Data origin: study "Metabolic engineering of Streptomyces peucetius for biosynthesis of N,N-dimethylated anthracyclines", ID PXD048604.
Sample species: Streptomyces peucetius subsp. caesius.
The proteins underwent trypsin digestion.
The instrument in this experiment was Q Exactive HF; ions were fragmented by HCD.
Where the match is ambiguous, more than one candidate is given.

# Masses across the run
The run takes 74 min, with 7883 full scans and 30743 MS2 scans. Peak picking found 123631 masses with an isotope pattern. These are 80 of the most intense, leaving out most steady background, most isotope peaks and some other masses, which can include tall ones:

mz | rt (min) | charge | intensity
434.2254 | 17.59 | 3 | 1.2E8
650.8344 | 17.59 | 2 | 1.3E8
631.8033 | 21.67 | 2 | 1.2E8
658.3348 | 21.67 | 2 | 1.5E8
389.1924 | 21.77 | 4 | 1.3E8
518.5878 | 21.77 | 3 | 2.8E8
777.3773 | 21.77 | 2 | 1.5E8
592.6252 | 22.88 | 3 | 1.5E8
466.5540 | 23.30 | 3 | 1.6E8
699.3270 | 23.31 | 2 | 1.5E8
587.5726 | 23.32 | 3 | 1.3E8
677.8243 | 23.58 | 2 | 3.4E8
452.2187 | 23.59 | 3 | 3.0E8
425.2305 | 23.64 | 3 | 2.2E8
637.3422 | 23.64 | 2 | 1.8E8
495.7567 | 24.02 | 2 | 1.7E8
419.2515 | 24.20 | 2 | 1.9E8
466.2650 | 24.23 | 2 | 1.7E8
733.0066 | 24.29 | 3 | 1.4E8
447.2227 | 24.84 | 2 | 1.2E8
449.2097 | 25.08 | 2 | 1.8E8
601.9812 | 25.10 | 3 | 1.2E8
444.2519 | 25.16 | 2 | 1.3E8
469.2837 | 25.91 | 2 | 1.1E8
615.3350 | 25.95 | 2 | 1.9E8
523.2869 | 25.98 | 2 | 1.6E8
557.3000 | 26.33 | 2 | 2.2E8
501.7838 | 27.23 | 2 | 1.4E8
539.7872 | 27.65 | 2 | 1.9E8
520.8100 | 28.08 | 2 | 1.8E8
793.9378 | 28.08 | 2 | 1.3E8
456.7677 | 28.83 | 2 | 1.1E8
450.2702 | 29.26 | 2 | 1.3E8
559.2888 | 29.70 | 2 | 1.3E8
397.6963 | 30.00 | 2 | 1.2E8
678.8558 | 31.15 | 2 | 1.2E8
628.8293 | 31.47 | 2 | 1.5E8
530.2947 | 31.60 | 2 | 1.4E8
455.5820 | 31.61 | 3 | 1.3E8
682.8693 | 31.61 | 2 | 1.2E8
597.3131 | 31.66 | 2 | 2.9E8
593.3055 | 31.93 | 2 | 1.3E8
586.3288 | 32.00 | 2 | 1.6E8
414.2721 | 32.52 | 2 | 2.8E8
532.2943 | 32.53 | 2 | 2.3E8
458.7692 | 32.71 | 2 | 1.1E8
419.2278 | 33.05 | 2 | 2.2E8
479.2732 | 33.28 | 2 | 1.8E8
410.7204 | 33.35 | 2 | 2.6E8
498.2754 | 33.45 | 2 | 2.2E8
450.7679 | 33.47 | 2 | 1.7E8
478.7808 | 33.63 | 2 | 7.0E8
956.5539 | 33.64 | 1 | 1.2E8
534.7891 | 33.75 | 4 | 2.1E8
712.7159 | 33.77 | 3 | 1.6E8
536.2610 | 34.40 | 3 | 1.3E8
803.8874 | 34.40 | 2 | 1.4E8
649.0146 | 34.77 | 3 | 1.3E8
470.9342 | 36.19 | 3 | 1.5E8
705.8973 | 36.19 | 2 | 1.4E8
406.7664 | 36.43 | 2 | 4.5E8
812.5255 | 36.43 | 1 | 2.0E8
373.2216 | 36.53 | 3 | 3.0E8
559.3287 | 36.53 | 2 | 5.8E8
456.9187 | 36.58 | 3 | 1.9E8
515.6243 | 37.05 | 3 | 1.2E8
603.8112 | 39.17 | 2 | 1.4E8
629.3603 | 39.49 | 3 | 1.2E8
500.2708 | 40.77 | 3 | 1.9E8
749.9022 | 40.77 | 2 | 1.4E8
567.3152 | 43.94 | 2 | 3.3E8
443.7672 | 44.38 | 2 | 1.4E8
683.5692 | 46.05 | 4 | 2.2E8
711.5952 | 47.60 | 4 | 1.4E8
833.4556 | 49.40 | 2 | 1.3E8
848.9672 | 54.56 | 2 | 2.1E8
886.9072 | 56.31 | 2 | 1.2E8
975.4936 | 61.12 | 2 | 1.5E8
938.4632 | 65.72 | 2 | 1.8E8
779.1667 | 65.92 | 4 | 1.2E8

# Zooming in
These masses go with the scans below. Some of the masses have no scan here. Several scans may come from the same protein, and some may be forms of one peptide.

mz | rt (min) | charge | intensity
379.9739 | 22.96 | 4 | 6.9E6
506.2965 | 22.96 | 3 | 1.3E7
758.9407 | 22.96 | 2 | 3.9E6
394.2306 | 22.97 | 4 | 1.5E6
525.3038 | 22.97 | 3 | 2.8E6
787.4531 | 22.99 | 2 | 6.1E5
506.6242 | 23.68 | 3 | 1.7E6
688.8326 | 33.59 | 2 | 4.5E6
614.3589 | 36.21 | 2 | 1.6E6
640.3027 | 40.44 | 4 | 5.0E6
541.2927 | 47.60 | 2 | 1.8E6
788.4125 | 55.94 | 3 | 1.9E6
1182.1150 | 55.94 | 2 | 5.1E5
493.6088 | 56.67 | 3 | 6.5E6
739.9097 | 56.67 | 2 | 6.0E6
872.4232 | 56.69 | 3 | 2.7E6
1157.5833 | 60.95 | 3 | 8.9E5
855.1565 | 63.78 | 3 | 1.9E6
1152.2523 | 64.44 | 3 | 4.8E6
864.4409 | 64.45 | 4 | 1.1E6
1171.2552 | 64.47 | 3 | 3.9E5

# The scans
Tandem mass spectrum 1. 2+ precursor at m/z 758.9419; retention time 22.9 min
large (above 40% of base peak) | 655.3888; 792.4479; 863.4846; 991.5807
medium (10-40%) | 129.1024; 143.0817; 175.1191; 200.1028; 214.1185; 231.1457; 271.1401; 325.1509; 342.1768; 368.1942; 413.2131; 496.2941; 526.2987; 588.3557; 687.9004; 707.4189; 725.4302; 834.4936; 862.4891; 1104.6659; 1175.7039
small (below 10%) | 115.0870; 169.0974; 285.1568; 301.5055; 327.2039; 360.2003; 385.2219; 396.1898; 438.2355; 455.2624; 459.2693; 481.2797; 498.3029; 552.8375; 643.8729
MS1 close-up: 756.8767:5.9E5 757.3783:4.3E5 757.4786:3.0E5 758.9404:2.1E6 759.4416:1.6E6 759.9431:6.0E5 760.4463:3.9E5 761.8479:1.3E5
Fragment matches: 175.12 = y1 | 360.20 = y3 | 459.27 = y4 | 655.39 = y6 | 792.45 = y7 | 863.48 = y8 | 991.58 = y9 | 496.29 = y9++ | 1104.67 = y10 | 552.84 = y10++ | 1175.70 = y11 | 588.36 = y11++ | 687.90 = y13++ | 143.08 = b2 | 214.12 = b3 | 342.18 = b4 | 413.21 = b5 | 526.30 = b6 | 725.43 = b8 | 862.49 = b9 | 643.87 = y12-NH3++ | 325.15 = b4-NH3 | 396.19 = b5-NH3 | 707.42 = b8-H2O | 115.09 = a2 | 385.22 = a5 | 498.30 = a6 | 834.49 = a9 | 200.10 = int(AQ) | 271.14 = int(AAQ) | 285.16 = int(VNA) | 481.28 = int(PVVNA)
Rank 1: AAAQALKAHPVVNAR
How sure: near certain, 99%
Source protein: Dihydrolipoamide acetyltransferase component of pyruvate dehydrogenase complex (sucB, A0ABY6I6W8)

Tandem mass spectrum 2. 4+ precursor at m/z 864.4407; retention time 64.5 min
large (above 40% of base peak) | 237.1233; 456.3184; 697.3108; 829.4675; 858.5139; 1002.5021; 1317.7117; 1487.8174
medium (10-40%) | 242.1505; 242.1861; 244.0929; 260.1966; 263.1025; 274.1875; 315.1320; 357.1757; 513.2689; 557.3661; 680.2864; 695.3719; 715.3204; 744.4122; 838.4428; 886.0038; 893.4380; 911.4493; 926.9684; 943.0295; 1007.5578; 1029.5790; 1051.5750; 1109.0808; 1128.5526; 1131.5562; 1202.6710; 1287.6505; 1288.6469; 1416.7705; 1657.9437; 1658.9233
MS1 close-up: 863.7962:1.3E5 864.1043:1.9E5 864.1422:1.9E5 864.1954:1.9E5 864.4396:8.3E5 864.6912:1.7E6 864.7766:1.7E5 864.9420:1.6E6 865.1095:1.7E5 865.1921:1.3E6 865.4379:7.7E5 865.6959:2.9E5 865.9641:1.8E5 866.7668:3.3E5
Fragment matches: 260.20 = y2 | 456.32 = y4 | 557.37 = y5 | 858.51 = y8 | 1202.67 = y11 | 1317.71 = y12 | 1416.77 = y13 | 1487.82 = y14 | 744.41 = y14++ | 1657.94 = y16 | 829.47 = y16++ | 886.00 = y17++ | 943.03 = y18++ | 1007.56 = y19++ | 357.18 = b3 | 715.32 = b7 | 242.19 = y2-H2O | 697.31 = b7-H2O | 911.45 = b9-H2O | 242.15 = int(GIA) | 244.09 = int(NE) | 263.10 = int(FD) | 315.13 = int(NEA)
Rank 1: INEAEGTITYFDSENIGIAVDSEKGLMTPVIK
How sure: very likely, 90%
Source protein: Dihydrolipoamide acetyltransferase component of pyruvate dehydrogenase complex (sucB, A0ABY6I6W8)

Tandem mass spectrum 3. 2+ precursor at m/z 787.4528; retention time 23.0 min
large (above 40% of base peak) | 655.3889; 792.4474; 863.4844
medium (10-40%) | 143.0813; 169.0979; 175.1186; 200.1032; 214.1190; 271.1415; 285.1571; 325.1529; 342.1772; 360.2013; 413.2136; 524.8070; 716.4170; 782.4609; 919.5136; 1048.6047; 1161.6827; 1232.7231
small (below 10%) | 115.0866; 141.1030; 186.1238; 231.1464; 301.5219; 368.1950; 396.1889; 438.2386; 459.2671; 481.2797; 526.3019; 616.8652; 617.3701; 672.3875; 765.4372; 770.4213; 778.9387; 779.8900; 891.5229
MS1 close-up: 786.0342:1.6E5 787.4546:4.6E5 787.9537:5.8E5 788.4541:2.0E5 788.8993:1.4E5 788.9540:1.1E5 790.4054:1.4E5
Against scan 1, this peptide measures about 57.02 Da heavier. The peaks in common include that scan's b5, b6, y1, y3, y4, y6, y7 and y8. Shifted by that mass, divided by the ion's charge: scan 1's b8 to 782.46, b9 to 919.51, y9 to 1048.60, y9++ to 524.81, y10 to 1161.68.
Fragment matches: 175.12 = y1 | 360.20 = y3 | 459.27 = y4 | 655.39 = y6 | 792.45 = y7 | 863.48 = y8 | 1048.60 = y9 | 524.81 = y9++ | 1161.68 = y10 | 1232.72 = y11 | 616.87 = y11++ | 716.42 = y13++ | 143.08 = b2 | 214.12 = b3 | 342.18 = b4 | 413.21 = b5 | 526.30 = b6 | 782.46 = b8 | 919.51 = b9 | 672.39 = y12-NH3++ | 325.15 = b4-NH3 | 396.19 = b5-NH3 | 765.44 = b8-NH3 | 115.09 = a2 | 186.12 = a3 | 891.52 = a9 | 778.94 = prec-NH3++ | 200.10 = int(AQ) | 271.14 = int(AAQ) | 285.16 = int(VNA) | 481.28 = int(PVVNA) | 617.37 = y11++ 13C
Rank 1: AAAQALK(cam)AHPVVNAR
How sure: very likely, 90%
Source protein: Dihydrolipoamide acetyltransferase component of pyruvate dehydrogenase complex (sucB, A0ABY6I6W8)

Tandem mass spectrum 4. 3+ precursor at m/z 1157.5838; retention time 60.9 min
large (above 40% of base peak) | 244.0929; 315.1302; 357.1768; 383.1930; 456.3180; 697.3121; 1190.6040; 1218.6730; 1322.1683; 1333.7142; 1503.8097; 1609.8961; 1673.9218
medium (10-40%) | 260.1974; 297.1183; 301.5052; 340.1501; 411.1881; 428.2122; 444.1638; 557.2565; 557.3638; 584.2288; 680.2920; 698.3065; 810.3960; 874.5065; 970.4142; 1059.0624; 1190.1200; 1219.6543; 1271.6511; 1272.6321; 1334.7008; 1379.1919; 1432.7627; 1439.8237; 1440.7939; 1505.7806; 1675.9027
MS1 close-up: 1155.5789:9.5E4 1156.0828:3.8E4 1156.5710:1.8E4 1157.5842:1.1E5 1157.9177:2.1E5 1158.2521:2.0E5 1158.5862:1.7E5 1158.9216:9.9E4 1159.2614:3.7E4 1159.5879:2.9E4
Against scan 2, the neutral mass is about 16.00 Da heavier. Shared peaks include that scan's b3, y2, y4 and y5. Moved by the same mass: scan 2's y8 to 874.51, y11 to 1218.67, y12 to 1333.71, y13 to 1432.76, y14 to 1503.81.
Fragment matches: 260.20 = y2 | 456.32 = y4 | 557.36 = y5 | 874.51 = y8 | 1218.67 = y11 | 1333.71 = y12 | 1432.76 = y13 | 1503.81 = y14 | 1673.92 = y16 | 1059.06 = y20++ | 1190.12 = y22++ | 1271.65 = y23++ | 1322.17 = y24++ | 357.18 = b3 | 428.21 = b4 | 557.26 = b5 | 340.15 = b3-NH3 | 411.19 = b4-NH3 | 697.31 = b7-H2O | 698.31 = b7-NH3 | 810.40 = b8-H2O | 244.09 = int(NE) | 297.12 = int(NEA-H2O) | 315.13 = int(NEA)
Rank 1: INEAEGTITYFDSENIGIAVDSEKGLM(ox)TPVIK
How sure: near certain, 99%
Source protein: Dihydrolipoamide acetyltransferase component of pyruvate dehydrogenase complex (sucB, A0ABY6I6W8)

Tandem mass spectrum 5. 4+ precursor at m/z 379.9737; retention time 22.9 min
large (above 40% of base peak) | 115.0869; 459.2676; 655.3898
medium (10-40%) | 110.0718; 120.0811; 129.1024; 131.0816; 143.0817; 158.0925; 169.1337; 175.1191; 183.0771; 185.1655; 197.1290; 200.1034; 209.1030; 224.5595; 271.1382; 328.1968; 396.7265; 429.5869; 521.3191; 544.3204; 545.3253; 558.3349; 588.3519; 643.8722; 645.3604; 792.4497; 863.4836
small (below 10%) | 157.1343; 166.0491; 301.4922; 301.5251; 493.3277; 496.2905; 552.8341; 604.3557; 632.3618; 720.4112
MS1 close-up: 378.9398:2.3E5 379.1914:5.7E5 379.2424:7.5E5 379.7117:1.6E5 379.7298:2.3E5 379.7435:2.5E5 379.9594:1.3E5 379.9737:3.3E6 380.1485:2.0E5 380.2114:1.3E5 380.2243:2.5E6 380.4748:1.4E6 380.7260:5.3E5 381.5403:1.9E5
The same neutral mass as scan 1, at another charge and at about the same time. The peaks in common include scan 1's y1, y4, y6, y7, y8, y9++, y10++ and y11++.
Fragment matches: 175.12 = y1 | 459.27 = y4 | 558.33 = y5 | 655.39 = y6 | 328.20 = y6++ | 792.45 = y7 | 396.73 = y7++ | 863.48 = y8 | 496.29 = y9++ | 552.83 = y10++ | 588.35 = y11++ | 143.08 = b2 | 158.09 = y1-NH3 | 544.32 = y10-NH3++ | 643.87 = y12-NH3++ | 115.09 = a2 | 169.13 = int(PV-CO) | 197.13 = int(PV) | 200.10 = int(AQ) | 209.10 = int(AH) | 271.14 = int(AAQ) | 110.07 = H immonium
Rank 1: AAAQALKAHPVVNAR
How sure: near certain, 99%
Source protein: Dihydrolipoamide acetyltransferase component of pyruvate dehydrogenase complex (sucB, A0ABY6I6W8)

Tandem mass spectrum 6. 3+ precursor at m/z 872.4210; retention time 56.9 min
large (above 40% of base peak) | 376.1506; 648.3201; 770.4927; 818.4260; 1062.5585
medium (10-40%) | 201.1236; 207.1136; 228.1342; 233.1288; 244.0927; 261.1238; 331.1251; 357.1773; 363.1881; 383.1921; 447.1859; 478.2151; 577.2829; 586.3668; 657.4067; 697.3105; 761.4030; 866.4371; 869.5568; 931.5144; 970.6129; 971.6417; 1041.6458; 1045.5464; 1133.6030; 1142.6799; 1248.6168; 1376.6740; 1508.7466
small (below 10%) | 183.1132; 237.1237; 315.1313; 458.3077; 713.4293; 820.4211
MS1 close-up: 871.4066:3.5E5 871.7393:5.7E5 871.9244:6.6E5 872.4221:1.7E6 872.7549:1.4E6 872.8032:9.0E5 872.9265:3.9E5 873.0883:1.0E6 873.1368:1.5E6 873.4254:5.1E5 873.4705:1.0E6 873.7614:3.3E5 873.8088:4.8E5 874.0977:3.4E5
Against scan 2, the neutral mass is about 839.49 Da lighter. Recurring here: scan 2's b3. Moved by the same mass: scan 2's y11 to 363.19 (y3 here), y12 to 478.22 (y4 here), y13 to 577.28 (y5 here), y14 to 648.32 (y6 here).
Fragment matches: 363.19 = y3 | 478.22 = y4 | 577.28 = y5 | 648.32 = y6 | 761.40 = y7 | 818.43 = y8 | 931.51 = y9 | 1045.55 = y10 | 228.13 = b2 | 357.18 = b3 | 697.31 = b7-H2O | 315.13 = int(NEA) | 331.13 = int(SEN)
Rank 1: INEAEGTITYFDSENIGIAVDSEK
How sure: very likely, 90%
Source protein: Dihydrolipoamide acetyltransferase component of pyruvate dehydrogenase complex (sucB, A0ABY6I6W8)
Further peaks fit a co-eluting peptide: EVATKTNDIAGDGTTTATVLAQALVR (3+, m/z 872.80): 458.31 = y4 | 586.37 = y5 | 657.41 = y6 | 770.49 = y7 | 869.56 = y8 | 1041.65 = y10

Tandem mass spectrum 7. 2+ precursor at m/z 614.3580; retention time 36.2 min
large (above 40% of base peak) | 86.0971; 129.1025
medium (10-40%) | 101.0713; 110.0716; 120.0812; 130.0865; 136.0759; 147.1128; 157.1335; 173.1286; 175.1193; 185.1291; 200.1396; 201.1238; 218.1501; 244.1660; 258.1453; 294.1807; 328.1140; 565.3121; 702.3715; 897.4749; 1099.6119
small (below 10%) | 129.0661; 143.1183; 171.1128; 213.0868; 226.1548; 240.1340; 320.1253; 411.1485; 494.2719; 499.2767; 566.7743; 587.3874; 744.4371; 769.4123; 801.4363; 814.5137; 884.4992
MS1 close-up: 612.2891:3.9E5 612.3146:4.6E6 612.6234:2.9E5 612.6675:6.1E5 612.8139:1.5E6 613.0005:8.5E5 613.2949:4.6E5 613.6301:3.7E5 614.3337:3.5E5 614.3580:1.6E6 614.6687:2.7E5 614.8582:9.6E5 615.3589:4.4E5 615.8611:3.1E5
Fragment matches: 147.11 = y1 | 587.39 = y6 | 814.51 = y8 | 129.07 = b2 | 129.10 = y1-H2O | 130.09 = y1-NH3 | 101.07 = a2 | 86.10 = L/I immonium
Rank 1: GAGDLNLAGIAKK
How sure: very likely, 85%
Source protein: Dihydrolipoamide acetyltransferase component of pyruvate dehydrogenase complex (sucB, A0ABY6I6W8)

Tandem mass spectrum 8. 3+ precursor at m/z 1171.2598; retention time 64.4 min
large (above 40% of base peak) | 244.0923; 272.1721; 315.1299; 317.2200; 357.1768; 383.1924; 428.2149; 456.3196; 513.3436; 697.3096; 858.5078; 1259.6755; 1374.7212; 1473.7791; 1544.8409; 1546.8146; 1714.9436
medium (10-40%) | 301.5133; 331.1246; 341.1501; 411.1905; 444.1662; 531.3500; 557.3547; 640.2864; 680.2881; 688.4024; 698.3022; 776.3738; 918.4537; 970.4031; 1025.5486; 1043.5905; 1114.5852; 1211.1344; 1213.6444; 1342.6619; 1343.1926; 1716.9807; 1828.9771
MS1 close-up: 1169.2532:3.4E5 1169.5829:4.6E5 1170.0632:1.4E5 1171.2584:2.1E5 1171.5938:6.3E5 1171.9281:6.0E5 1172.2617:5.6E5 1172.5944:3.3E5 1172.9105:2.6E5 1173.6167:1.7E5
Fragment matches: 456.32 = y4 | 557.35 = y5 | 688.40 = y6 | 858.51 = y8 | 1374.72 = y12 | 1473.78 = y13 | 1544.84 = y14 | 1714.94 = y16 | 1342.66 = y24++ | 357.18 = b3 | 428.21 = b4 | 411.19 = b4-NH3 | 697.31 = b7-H2O | 698.30 = b7-NH3 | 244.09 = int(NE) | 315.13 = int(NEA) | 331.12 = int(SEN)
Rank 1: INEAEGTITYFDSENIGIAVDSEK(cam)GLMTPVIK
How sure: long shot, 30%
Next best: INEAEGTITYFDSENIGIAVDSE(cam)KGLMTPVIK [long shot, 5%]
Source protein: Dihydrolipoamide acetyltransferase component of pyruvate dehydrogenase complex (sucB, A0ABY6I6W8), if the peptide is right

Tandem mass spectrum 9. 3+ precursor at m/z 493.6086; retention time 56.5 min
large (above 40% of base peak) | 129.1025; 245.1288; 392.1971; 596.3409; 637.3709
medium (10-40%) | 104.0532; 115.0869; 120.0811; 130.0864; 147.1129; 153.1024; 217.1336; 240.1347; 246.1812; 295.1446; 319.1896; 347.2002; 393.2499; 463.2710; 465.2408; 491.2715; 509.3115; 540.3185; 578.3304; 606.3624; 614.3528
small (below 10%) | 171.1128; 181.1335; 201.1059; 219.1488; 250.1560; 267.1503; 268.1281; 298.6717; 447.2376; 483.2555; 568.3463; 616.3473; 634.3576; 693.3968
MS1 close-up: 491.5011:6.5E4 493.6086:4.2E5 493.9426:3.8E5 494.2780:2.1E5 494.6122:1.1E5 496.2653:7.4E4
Fragment matches: 147.11 = y1 | 246.18 = y2 | 393.25 = y3 | 540.32 = y4 | 637.37 = y5 | 319.19 = y5++ | 614.35 = b6 | 129.10 = y1-H2O | 130.09 = y1-NH3 | 268.13 = b3-H2O | 509.31 = b5-H2O | 596.34 = b6-H2O | 298.67 = b6-H2O++ | 693.40 = b7-H2O | 347.20 = b7-H2O++ | 217.13 = int(PF-CO) | 245.13 = int(PF) | 267.15 = int(FF-CO) | 295.14 = int(FF) | 392.20 = int(PFF) | 104.05 = M immonium | 120.08 = F immonium
Rank 1: EGVKLSPMPFFVK
How sure: near certain, 99%
Source protein: Dihydrolipoamide acetyltransferase component of pyruvate dehydrogenase complex (sucB, A0ABY6I6W8)

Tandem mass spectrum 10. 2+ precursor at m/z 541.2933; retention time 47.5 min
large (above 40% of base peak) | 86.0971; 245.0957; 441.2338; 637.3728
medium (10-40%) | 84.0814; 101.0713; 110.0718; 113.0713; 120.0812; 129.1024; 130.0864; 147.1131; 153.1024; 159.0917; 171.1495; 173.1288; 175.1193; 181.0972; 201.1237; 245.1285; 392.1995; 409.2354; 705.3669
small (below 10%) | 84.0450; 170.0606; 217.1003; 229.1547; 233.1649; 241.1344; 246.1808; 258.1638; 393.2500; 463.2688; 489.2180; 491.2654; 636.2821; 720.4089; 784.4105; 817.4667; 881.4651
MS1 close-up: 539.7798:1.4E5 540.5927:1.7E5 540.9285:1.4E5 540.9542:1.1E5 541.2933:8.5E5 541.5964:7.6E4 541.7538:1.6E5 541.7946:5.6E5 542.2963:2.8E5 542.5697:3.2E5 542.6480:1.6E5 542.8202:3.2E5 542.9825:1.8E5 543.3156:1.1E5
Relative to scan 9, the neutral mass is about 397.23 Da lighter. Recurring here: scan 9's y1, y2, y3 and y5.
Fragment matches: 147.11 = y1 | 246.18 = y2 | 393.25 = y3 | 637.37 = y5 | 784.41 = y6 | 881.47 = y7 | 441.23 = y7++ | 201.12 = b2 | 129.10 = y1-H2O | 130.09 = y1-NH3 | 229.15 = y2-NH3 | 720.41 = y6-CH4SO | 817.47 = y7-CH4SO | 409.24 = y7-CH4SO++ | 173.13 = a2 | 217.10 = int(PM(ox)-CO) | 245.10 = int(PM(ox)) | 245.13 = int(PF) | 392.20 = int(PFF) | 489.22 = int(PM(ox)PF) | 491.27 = int(PFFV) | 636.28 = int(PM(ox)PFF) | 84.08 = K-NH3 immonium | 86.10 = L/I immonium | 120.08 = F immonium
Rank 1: LSPM(ox)PFFVK
How sure: near certain, 99%
Source protein: Dihydrolipoamide acetyltransferase component of pyruvate dehydrogenase complex (sucB, A0ABY6I6W8)

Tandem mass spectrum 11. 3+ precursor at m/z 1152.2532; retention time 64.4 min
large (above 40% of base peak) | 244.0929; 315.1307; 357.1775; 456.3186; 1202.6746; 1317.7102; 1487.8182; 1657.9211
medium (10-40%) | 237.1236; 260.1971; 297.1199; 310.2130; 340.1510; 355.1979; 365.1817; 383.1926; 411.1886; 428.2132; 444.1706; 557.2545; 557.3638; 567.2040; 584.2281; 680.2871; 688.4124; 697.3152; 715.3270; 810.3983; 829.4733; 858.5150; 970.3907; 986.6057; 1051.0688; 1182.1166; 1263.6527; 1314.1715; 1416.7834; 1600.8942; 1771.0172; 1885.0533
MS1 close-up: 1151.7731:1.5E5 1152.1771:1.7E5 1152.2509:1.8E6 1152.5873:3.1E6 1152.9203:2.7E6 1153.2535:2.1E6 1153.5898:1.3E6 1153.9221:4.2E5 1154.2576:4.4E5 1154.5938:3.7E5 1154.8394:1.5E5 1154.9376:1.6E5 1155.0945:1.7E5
Same neutral mass as scan 2, at another charge and at about the same time. The peaks in common include that scan's y5, y8, y11, y12, y13, y14, y16 and y16++.
Fragment matches: 260.20 = y2 | 456.32 = y4 | 557.36 = y5 | 688.41 = y6 | 858.52 = y8 | 986.61 = y9 | 1202.67 = y11 | 1317.71 = y12 | 1416.78 = y13 | 1487.82 = y14 | 1600.89 = y15 | 1657.92 = y16 | 829.47 = y16++ | 1771.02 = y17 | 1885.05 = y18 | 1051.07 = y20++ | 1182.12 = y22++ | 1263.65 = y23++ | 1314.17 = y24++ | 357.18 = b3 | 428.21 = b4 | 557.25 = b5 | 715.33 = b7 | 340.15 = b3-NH3 | 411.19 = b4-NH3 | 697.32 = b7-H2O | 810.40 = b8-H2O | 244.09 = int(NE) | 297.12 = int(NEA-H2O) | 310.21 = int(PVI) | 315.13 = int(NEA) | 444.17 = int(NEAE)
Rank 1: INEAEGTITYFDSENIGIAVDSEKGLMTPVIK
How sure: near certain, 99%
Source protein: Dihydrolipoamide acetyltransferase component of pyruvate dehydrogenase complex (sucB, A0ABY6I6W8)

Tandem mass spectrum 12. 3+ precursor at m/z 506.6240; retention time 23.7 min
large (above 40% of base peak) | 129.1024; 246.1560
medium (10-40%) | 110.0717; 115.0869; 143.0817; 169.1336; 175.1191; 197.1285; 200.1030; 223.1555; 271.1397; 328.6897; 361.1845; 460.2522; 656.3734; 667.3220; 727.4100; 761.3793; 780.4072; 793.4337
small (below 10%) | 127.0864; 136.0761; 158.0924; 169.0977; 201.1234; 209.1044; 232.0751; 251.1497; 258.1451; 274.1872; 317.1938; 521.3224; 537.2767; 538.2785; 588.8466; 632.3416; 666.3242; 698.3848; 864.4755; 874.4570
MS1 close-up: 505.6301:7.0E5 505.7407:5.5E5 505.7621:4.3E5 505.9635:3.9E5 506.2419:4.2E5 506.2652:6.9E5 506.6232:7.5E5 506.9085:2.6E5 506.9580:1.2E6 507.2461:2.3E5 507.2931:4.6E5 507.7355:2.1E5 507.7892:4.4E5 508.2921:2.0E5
Compared with scan 1, this peptide measures about 0.98 Da heavier. Recurring here: scan 1's b2 and y1. Moved by the same mass: scan 1's y3 to 361.18, y4 to 460.25, y6 to 656.37, y7 to 793.43, y8 to 864.48.
Fragment matches: 175.12 = y1 | 246.16 = y2 | 361.18 = y3 | 460.25 = y4 | 656.37 = y6 | 328.69 = y6++ | 793.43 = y7 | 864.48 = y8 | 588.85 = y11++ | 143.08 = b2 | 158.09 = y1-NH3 | 115.09 = a2 | 169.13 = int(PV-CO) | 197.13 = int(PV) | 200.10 = int(AQ) | 209.10 = int(AH) | 271.14 = int(AAQ) | 110.07 = H immonium
Rank 1: AAAQALKAHPVVN(deam)AR
How sure: near certain, 99%
Source protein: Dihydrolipoamide acetyltransferase component of pyruvate dehydrogenase complex (sucB, A0ABY6I6W8)

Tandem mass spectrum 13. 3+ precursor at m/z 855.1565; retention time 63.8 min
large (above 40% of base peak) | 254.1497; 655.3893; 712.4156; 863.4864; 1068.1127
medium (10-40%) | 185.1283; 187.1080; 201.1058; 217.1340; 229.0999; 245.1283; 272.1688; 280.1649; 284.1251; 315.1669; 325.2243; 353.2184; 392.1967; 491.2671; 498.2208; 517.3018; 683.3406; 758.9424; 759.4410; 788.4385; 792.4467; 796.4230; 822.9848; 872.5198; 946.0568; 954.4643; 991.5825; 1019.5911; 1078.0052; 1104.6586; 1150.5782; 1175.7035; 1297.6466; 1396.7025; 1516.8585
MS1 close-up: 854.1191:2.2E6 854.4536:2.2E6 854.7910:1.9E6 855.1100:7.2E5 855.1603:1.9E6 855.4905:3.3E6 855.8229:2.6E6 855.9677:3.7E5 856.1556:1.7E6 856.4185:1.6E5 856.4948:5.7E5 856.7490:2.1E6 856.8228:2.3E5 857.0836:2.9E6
Compared with scan 3, the neutral mass is about 989.56 Da heavier. Recurring here: scan 3's y6, y7 and y8. Moved by the same mass, divided by the ion's charge: scan 3's y9++ to 1019.59 (y19++ here).
Fragment matches: 655.39 = y6 | 792.45 = y7 | 863.49 = y8 | 991.58 = y9 | 1104.66 = y10 | 1175.70 = y11 | 1516.86 = y15 | 758.94 = y15++ | 822.98 = y16++ | 872.52 = y17++ | 946.06 = y18++ | 1019.59 = y19++ | 1068.11 = y20++ | 280.16 = b3-H2O | 185.13 = int(AL) | 201.11 = int(PM-CO) | 217.13 = int(PF-CO) | 229.10 = int(PM) | 245.13 = int(PF) | 392.20 = int(PFF) | 491.27 = int(PFFV) | 759.44 = y15++ 13C
Rank 1: LSPMPFFVKAAAQALKAHPVVNAR
How sure: very likely, 90%
Source protein: Dihydrolipoamide acetyltransferase component of pyruvate dehydrogenase complex (sucB, A0ABY6I6W8)

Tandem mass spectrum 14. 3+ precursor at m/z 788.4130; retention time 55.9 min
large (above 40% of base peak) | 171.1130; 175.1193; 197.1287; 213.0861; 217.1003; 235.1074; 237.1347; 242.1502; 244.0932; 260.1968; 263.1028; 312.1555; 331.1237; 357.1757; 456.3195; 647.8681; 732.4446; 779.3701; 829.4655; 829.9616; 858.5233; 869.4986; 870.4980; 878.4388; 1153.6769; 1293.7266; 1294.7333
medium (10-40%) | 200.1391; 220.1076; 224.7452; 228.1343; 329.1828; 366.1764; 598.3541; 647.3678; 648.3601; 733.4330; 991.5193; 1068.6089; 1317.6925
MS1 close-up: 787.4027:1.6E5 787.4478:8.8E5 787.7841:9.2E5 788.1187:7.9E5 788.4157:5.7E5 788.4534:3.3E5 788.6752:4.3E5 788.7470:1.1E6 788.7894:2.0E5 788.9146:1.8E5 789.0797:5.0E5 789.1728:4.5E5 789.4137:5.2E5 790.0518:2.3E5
Relative to scan 2, the neutral mass is about 1091.52 Da lighter. Recurring here: that scan's y2, y4 and y16++.
Fragment matches: 260.20 = y2 | 456.32 = y4 | 829.47 = y16++ | 263.10 = b2 | 235.11 = a2 | 829.96 = y16++ 13C
Rank 1: FDSENIGIAVDSEKGLMTPVIK
How sure: very likely, 90%
Source protein: Dihydrolipoamide acetyltransferase component of pyruvate dehydrogenase complex (sucB, A0ABY6I6W8)

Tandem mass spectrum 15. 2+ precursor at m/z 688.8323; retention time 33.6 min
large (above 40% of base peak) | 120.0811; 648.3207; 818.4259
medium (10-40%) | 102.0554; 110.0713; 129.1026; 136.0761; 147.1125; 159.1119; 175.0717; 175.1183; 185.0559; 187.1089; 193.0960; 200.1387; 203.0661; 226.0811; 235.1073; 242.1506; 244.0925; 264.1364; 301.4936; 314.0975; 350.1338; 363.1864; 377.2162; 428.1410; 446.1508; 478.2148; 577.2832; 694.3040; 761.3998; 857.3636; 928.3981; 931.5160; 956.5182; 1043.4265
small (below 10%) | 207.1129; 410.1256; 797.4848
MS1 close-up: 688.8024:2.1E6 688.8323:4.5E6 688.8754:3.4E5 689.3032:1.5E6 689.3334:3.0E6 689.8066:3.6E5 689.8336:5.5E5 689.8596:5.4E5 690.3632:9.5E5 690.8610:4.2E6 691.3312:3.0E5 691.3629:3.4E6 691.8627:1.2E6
Against scan 6, this peptide measures about 1238.59 Da lighter. The peaks in common include that scan's y3, y4, y5, y6, y7, y8 and y9.
Fragment matches: 147.11 = y1 | 363.19 = y3 | 478.21 = y4 | 577.28 = y5 | 648.32 = y6 | 761.40 = y7 | 818.43 = y8 | 931.52 = y9 | 203.07 = b2 | 446.15 = b4 | 129.10 = y1-H2O | 185.06 = b2-H2O | 314.10 = b3-H2O | 428.14 = b4-H2O | 175.07 = a2 | 226.08 = int(EN-H2O) | 242.15 = int(GIA) | 244.09 = int(EN) | 102.06 = E immonium
Rank 1: DSENIGIAVDSEK
How sure: near certain, 99%
Source protein: Dihydrolipoamide acetyltransferase component of pyruvate dehydrogenase complex (sucB, A0ABY6I6W8)

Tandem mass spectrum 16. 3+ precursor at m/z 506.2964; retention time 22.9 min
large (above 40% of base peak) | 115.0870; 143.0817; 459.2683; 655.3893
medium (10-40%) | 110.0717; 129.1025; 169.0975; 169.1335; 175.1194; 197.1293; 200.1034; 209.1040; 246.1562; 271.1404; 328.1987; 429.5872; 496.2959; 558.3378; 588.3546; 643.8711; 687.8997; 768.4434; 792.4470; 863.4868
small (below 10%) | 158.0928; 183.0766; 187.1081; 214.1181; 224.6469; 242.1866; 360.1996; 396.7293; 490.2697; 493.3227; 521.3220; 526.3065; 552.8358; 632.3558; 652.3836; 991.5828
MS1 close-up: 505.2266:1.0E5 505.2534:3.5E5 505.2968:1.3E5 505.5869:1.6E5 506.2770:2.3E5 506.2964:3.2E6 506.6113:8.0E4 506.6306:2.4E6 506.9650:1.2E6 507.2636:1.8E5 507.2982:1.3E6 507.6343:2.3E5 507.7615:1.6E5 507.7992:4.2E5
The same neutral mass as scan 5, in a different charge state and at about the same time. Shared peaks include that scan's y6, y6++, y7, y7++, y8, y9++, y10++ and y11++.
Fragment matches: 175.12 = y1 | 246.16 = y2 | 360.20 = y3 | 459.27 = y4 | 558.34 = y5 | 655.39 = y6 | 328.20 = y6++ | 792.45 = y7 | 396.73 = y7++ | 863.49 = y8 | 991.58 = y9 | 496.30 = y9++ | 552.84 = y10++ | 588.35 = y11++ | 652.38 = y12++ | 687.90 = y13++ | 143.08 = b2 | 214.12 = b3 | 158.09 = y1-NH3 | 643.87 = y12-NH3++ | 115.09 = a2 | 169.13 = int(PV-CO) | 197.13 = int(PV) | 200.10 = int(AQ) | 209.10 = int(AH) | 242.19 = int(LK) | 271.14 = int(AAQ) | 110.07 = H immonium
Rank 1: AAAQALKAHPVVNAR
How sure: near certain, 99%
Source protein: Dihydrolipoamide acetyltransferase component of pyruvate dehydrogenase complex (sucB, A0ABY6I6W8)

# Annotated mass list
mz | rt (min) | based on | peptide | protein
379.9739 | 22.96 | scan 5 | AAAQALKAHPVVNAR | sucB
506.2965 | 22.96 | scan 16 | AAAQALKAHPVVNAR | sucB
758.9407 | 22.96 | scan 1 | AAAQALKAHPVVNAR | sucB
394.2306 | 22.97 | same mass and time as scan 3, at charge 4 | AAAQALK(cam)AHPVVNAR | sucB
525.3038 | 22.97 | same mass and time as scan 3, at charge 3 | AAAQALK(cam)AHPVVNAR | sucB
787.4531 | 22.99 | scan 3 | AAAQALK(cam)AHPVVNAR | sucB
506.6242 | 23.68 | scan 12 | AAAQALKAHPVVN(deam)AR | sucB
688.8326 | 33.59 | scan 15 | DSENIGIAVDSEK | sucB
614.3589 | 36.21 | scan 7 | GAGDLNLAGIAKK | sucB
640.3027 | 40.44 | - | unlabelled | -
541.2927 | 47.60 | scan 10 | LSPM(ox)PFFVK | sucB
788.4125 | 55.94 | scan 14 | FDSENIGIAVDSEKGLMTPVIK | sucB
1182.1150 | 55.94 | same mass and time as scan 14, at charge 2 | FDSENIGIAVDSEKGLMTPVIK | sucB
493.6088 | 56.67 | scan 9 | EGVKLSPMPFFVK | sucB
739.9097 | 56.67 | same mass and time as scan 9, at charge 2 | EGVKLSPMPFFVK | sucB
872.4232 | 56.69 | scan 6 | INEAEGTITYFDSENIGIAVDSEK | sucB
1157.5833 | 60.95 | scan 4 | INEAEGTITYFDSENIGIAVDSEKGLM(ox)TPVIK | sucB
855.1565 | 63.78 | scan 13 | LSPMPFFVKAAAQALKAHPVVNAR | sucB
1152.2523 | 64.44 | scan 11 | INEAEGTITYFDSENIGIAVDSEKGLMTPVIK | sucB
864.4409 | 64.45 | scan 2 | INEAEGTITYFDSENIGIAVDSEKGLMTPVIK | sucB
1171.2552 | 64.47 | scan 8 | INEAEGTITYFDSENIGIAVDSEK(cam)GLMTPVIK (only a guess) | sucB, if the peptide is right

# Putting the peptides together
- Scans 1, 2, 3, 4, 5, 6, 7, 9, 10, 11, 12, 13, 14, 15 and 16: 9 peptides of Dihydrolipoamide acetyltransferase component of pyruvate dehydrogenase complex (sucB, A0ABY6I6W8). These scans cover residues 422-494 of its 607 residues. Scan 8 may belong here too.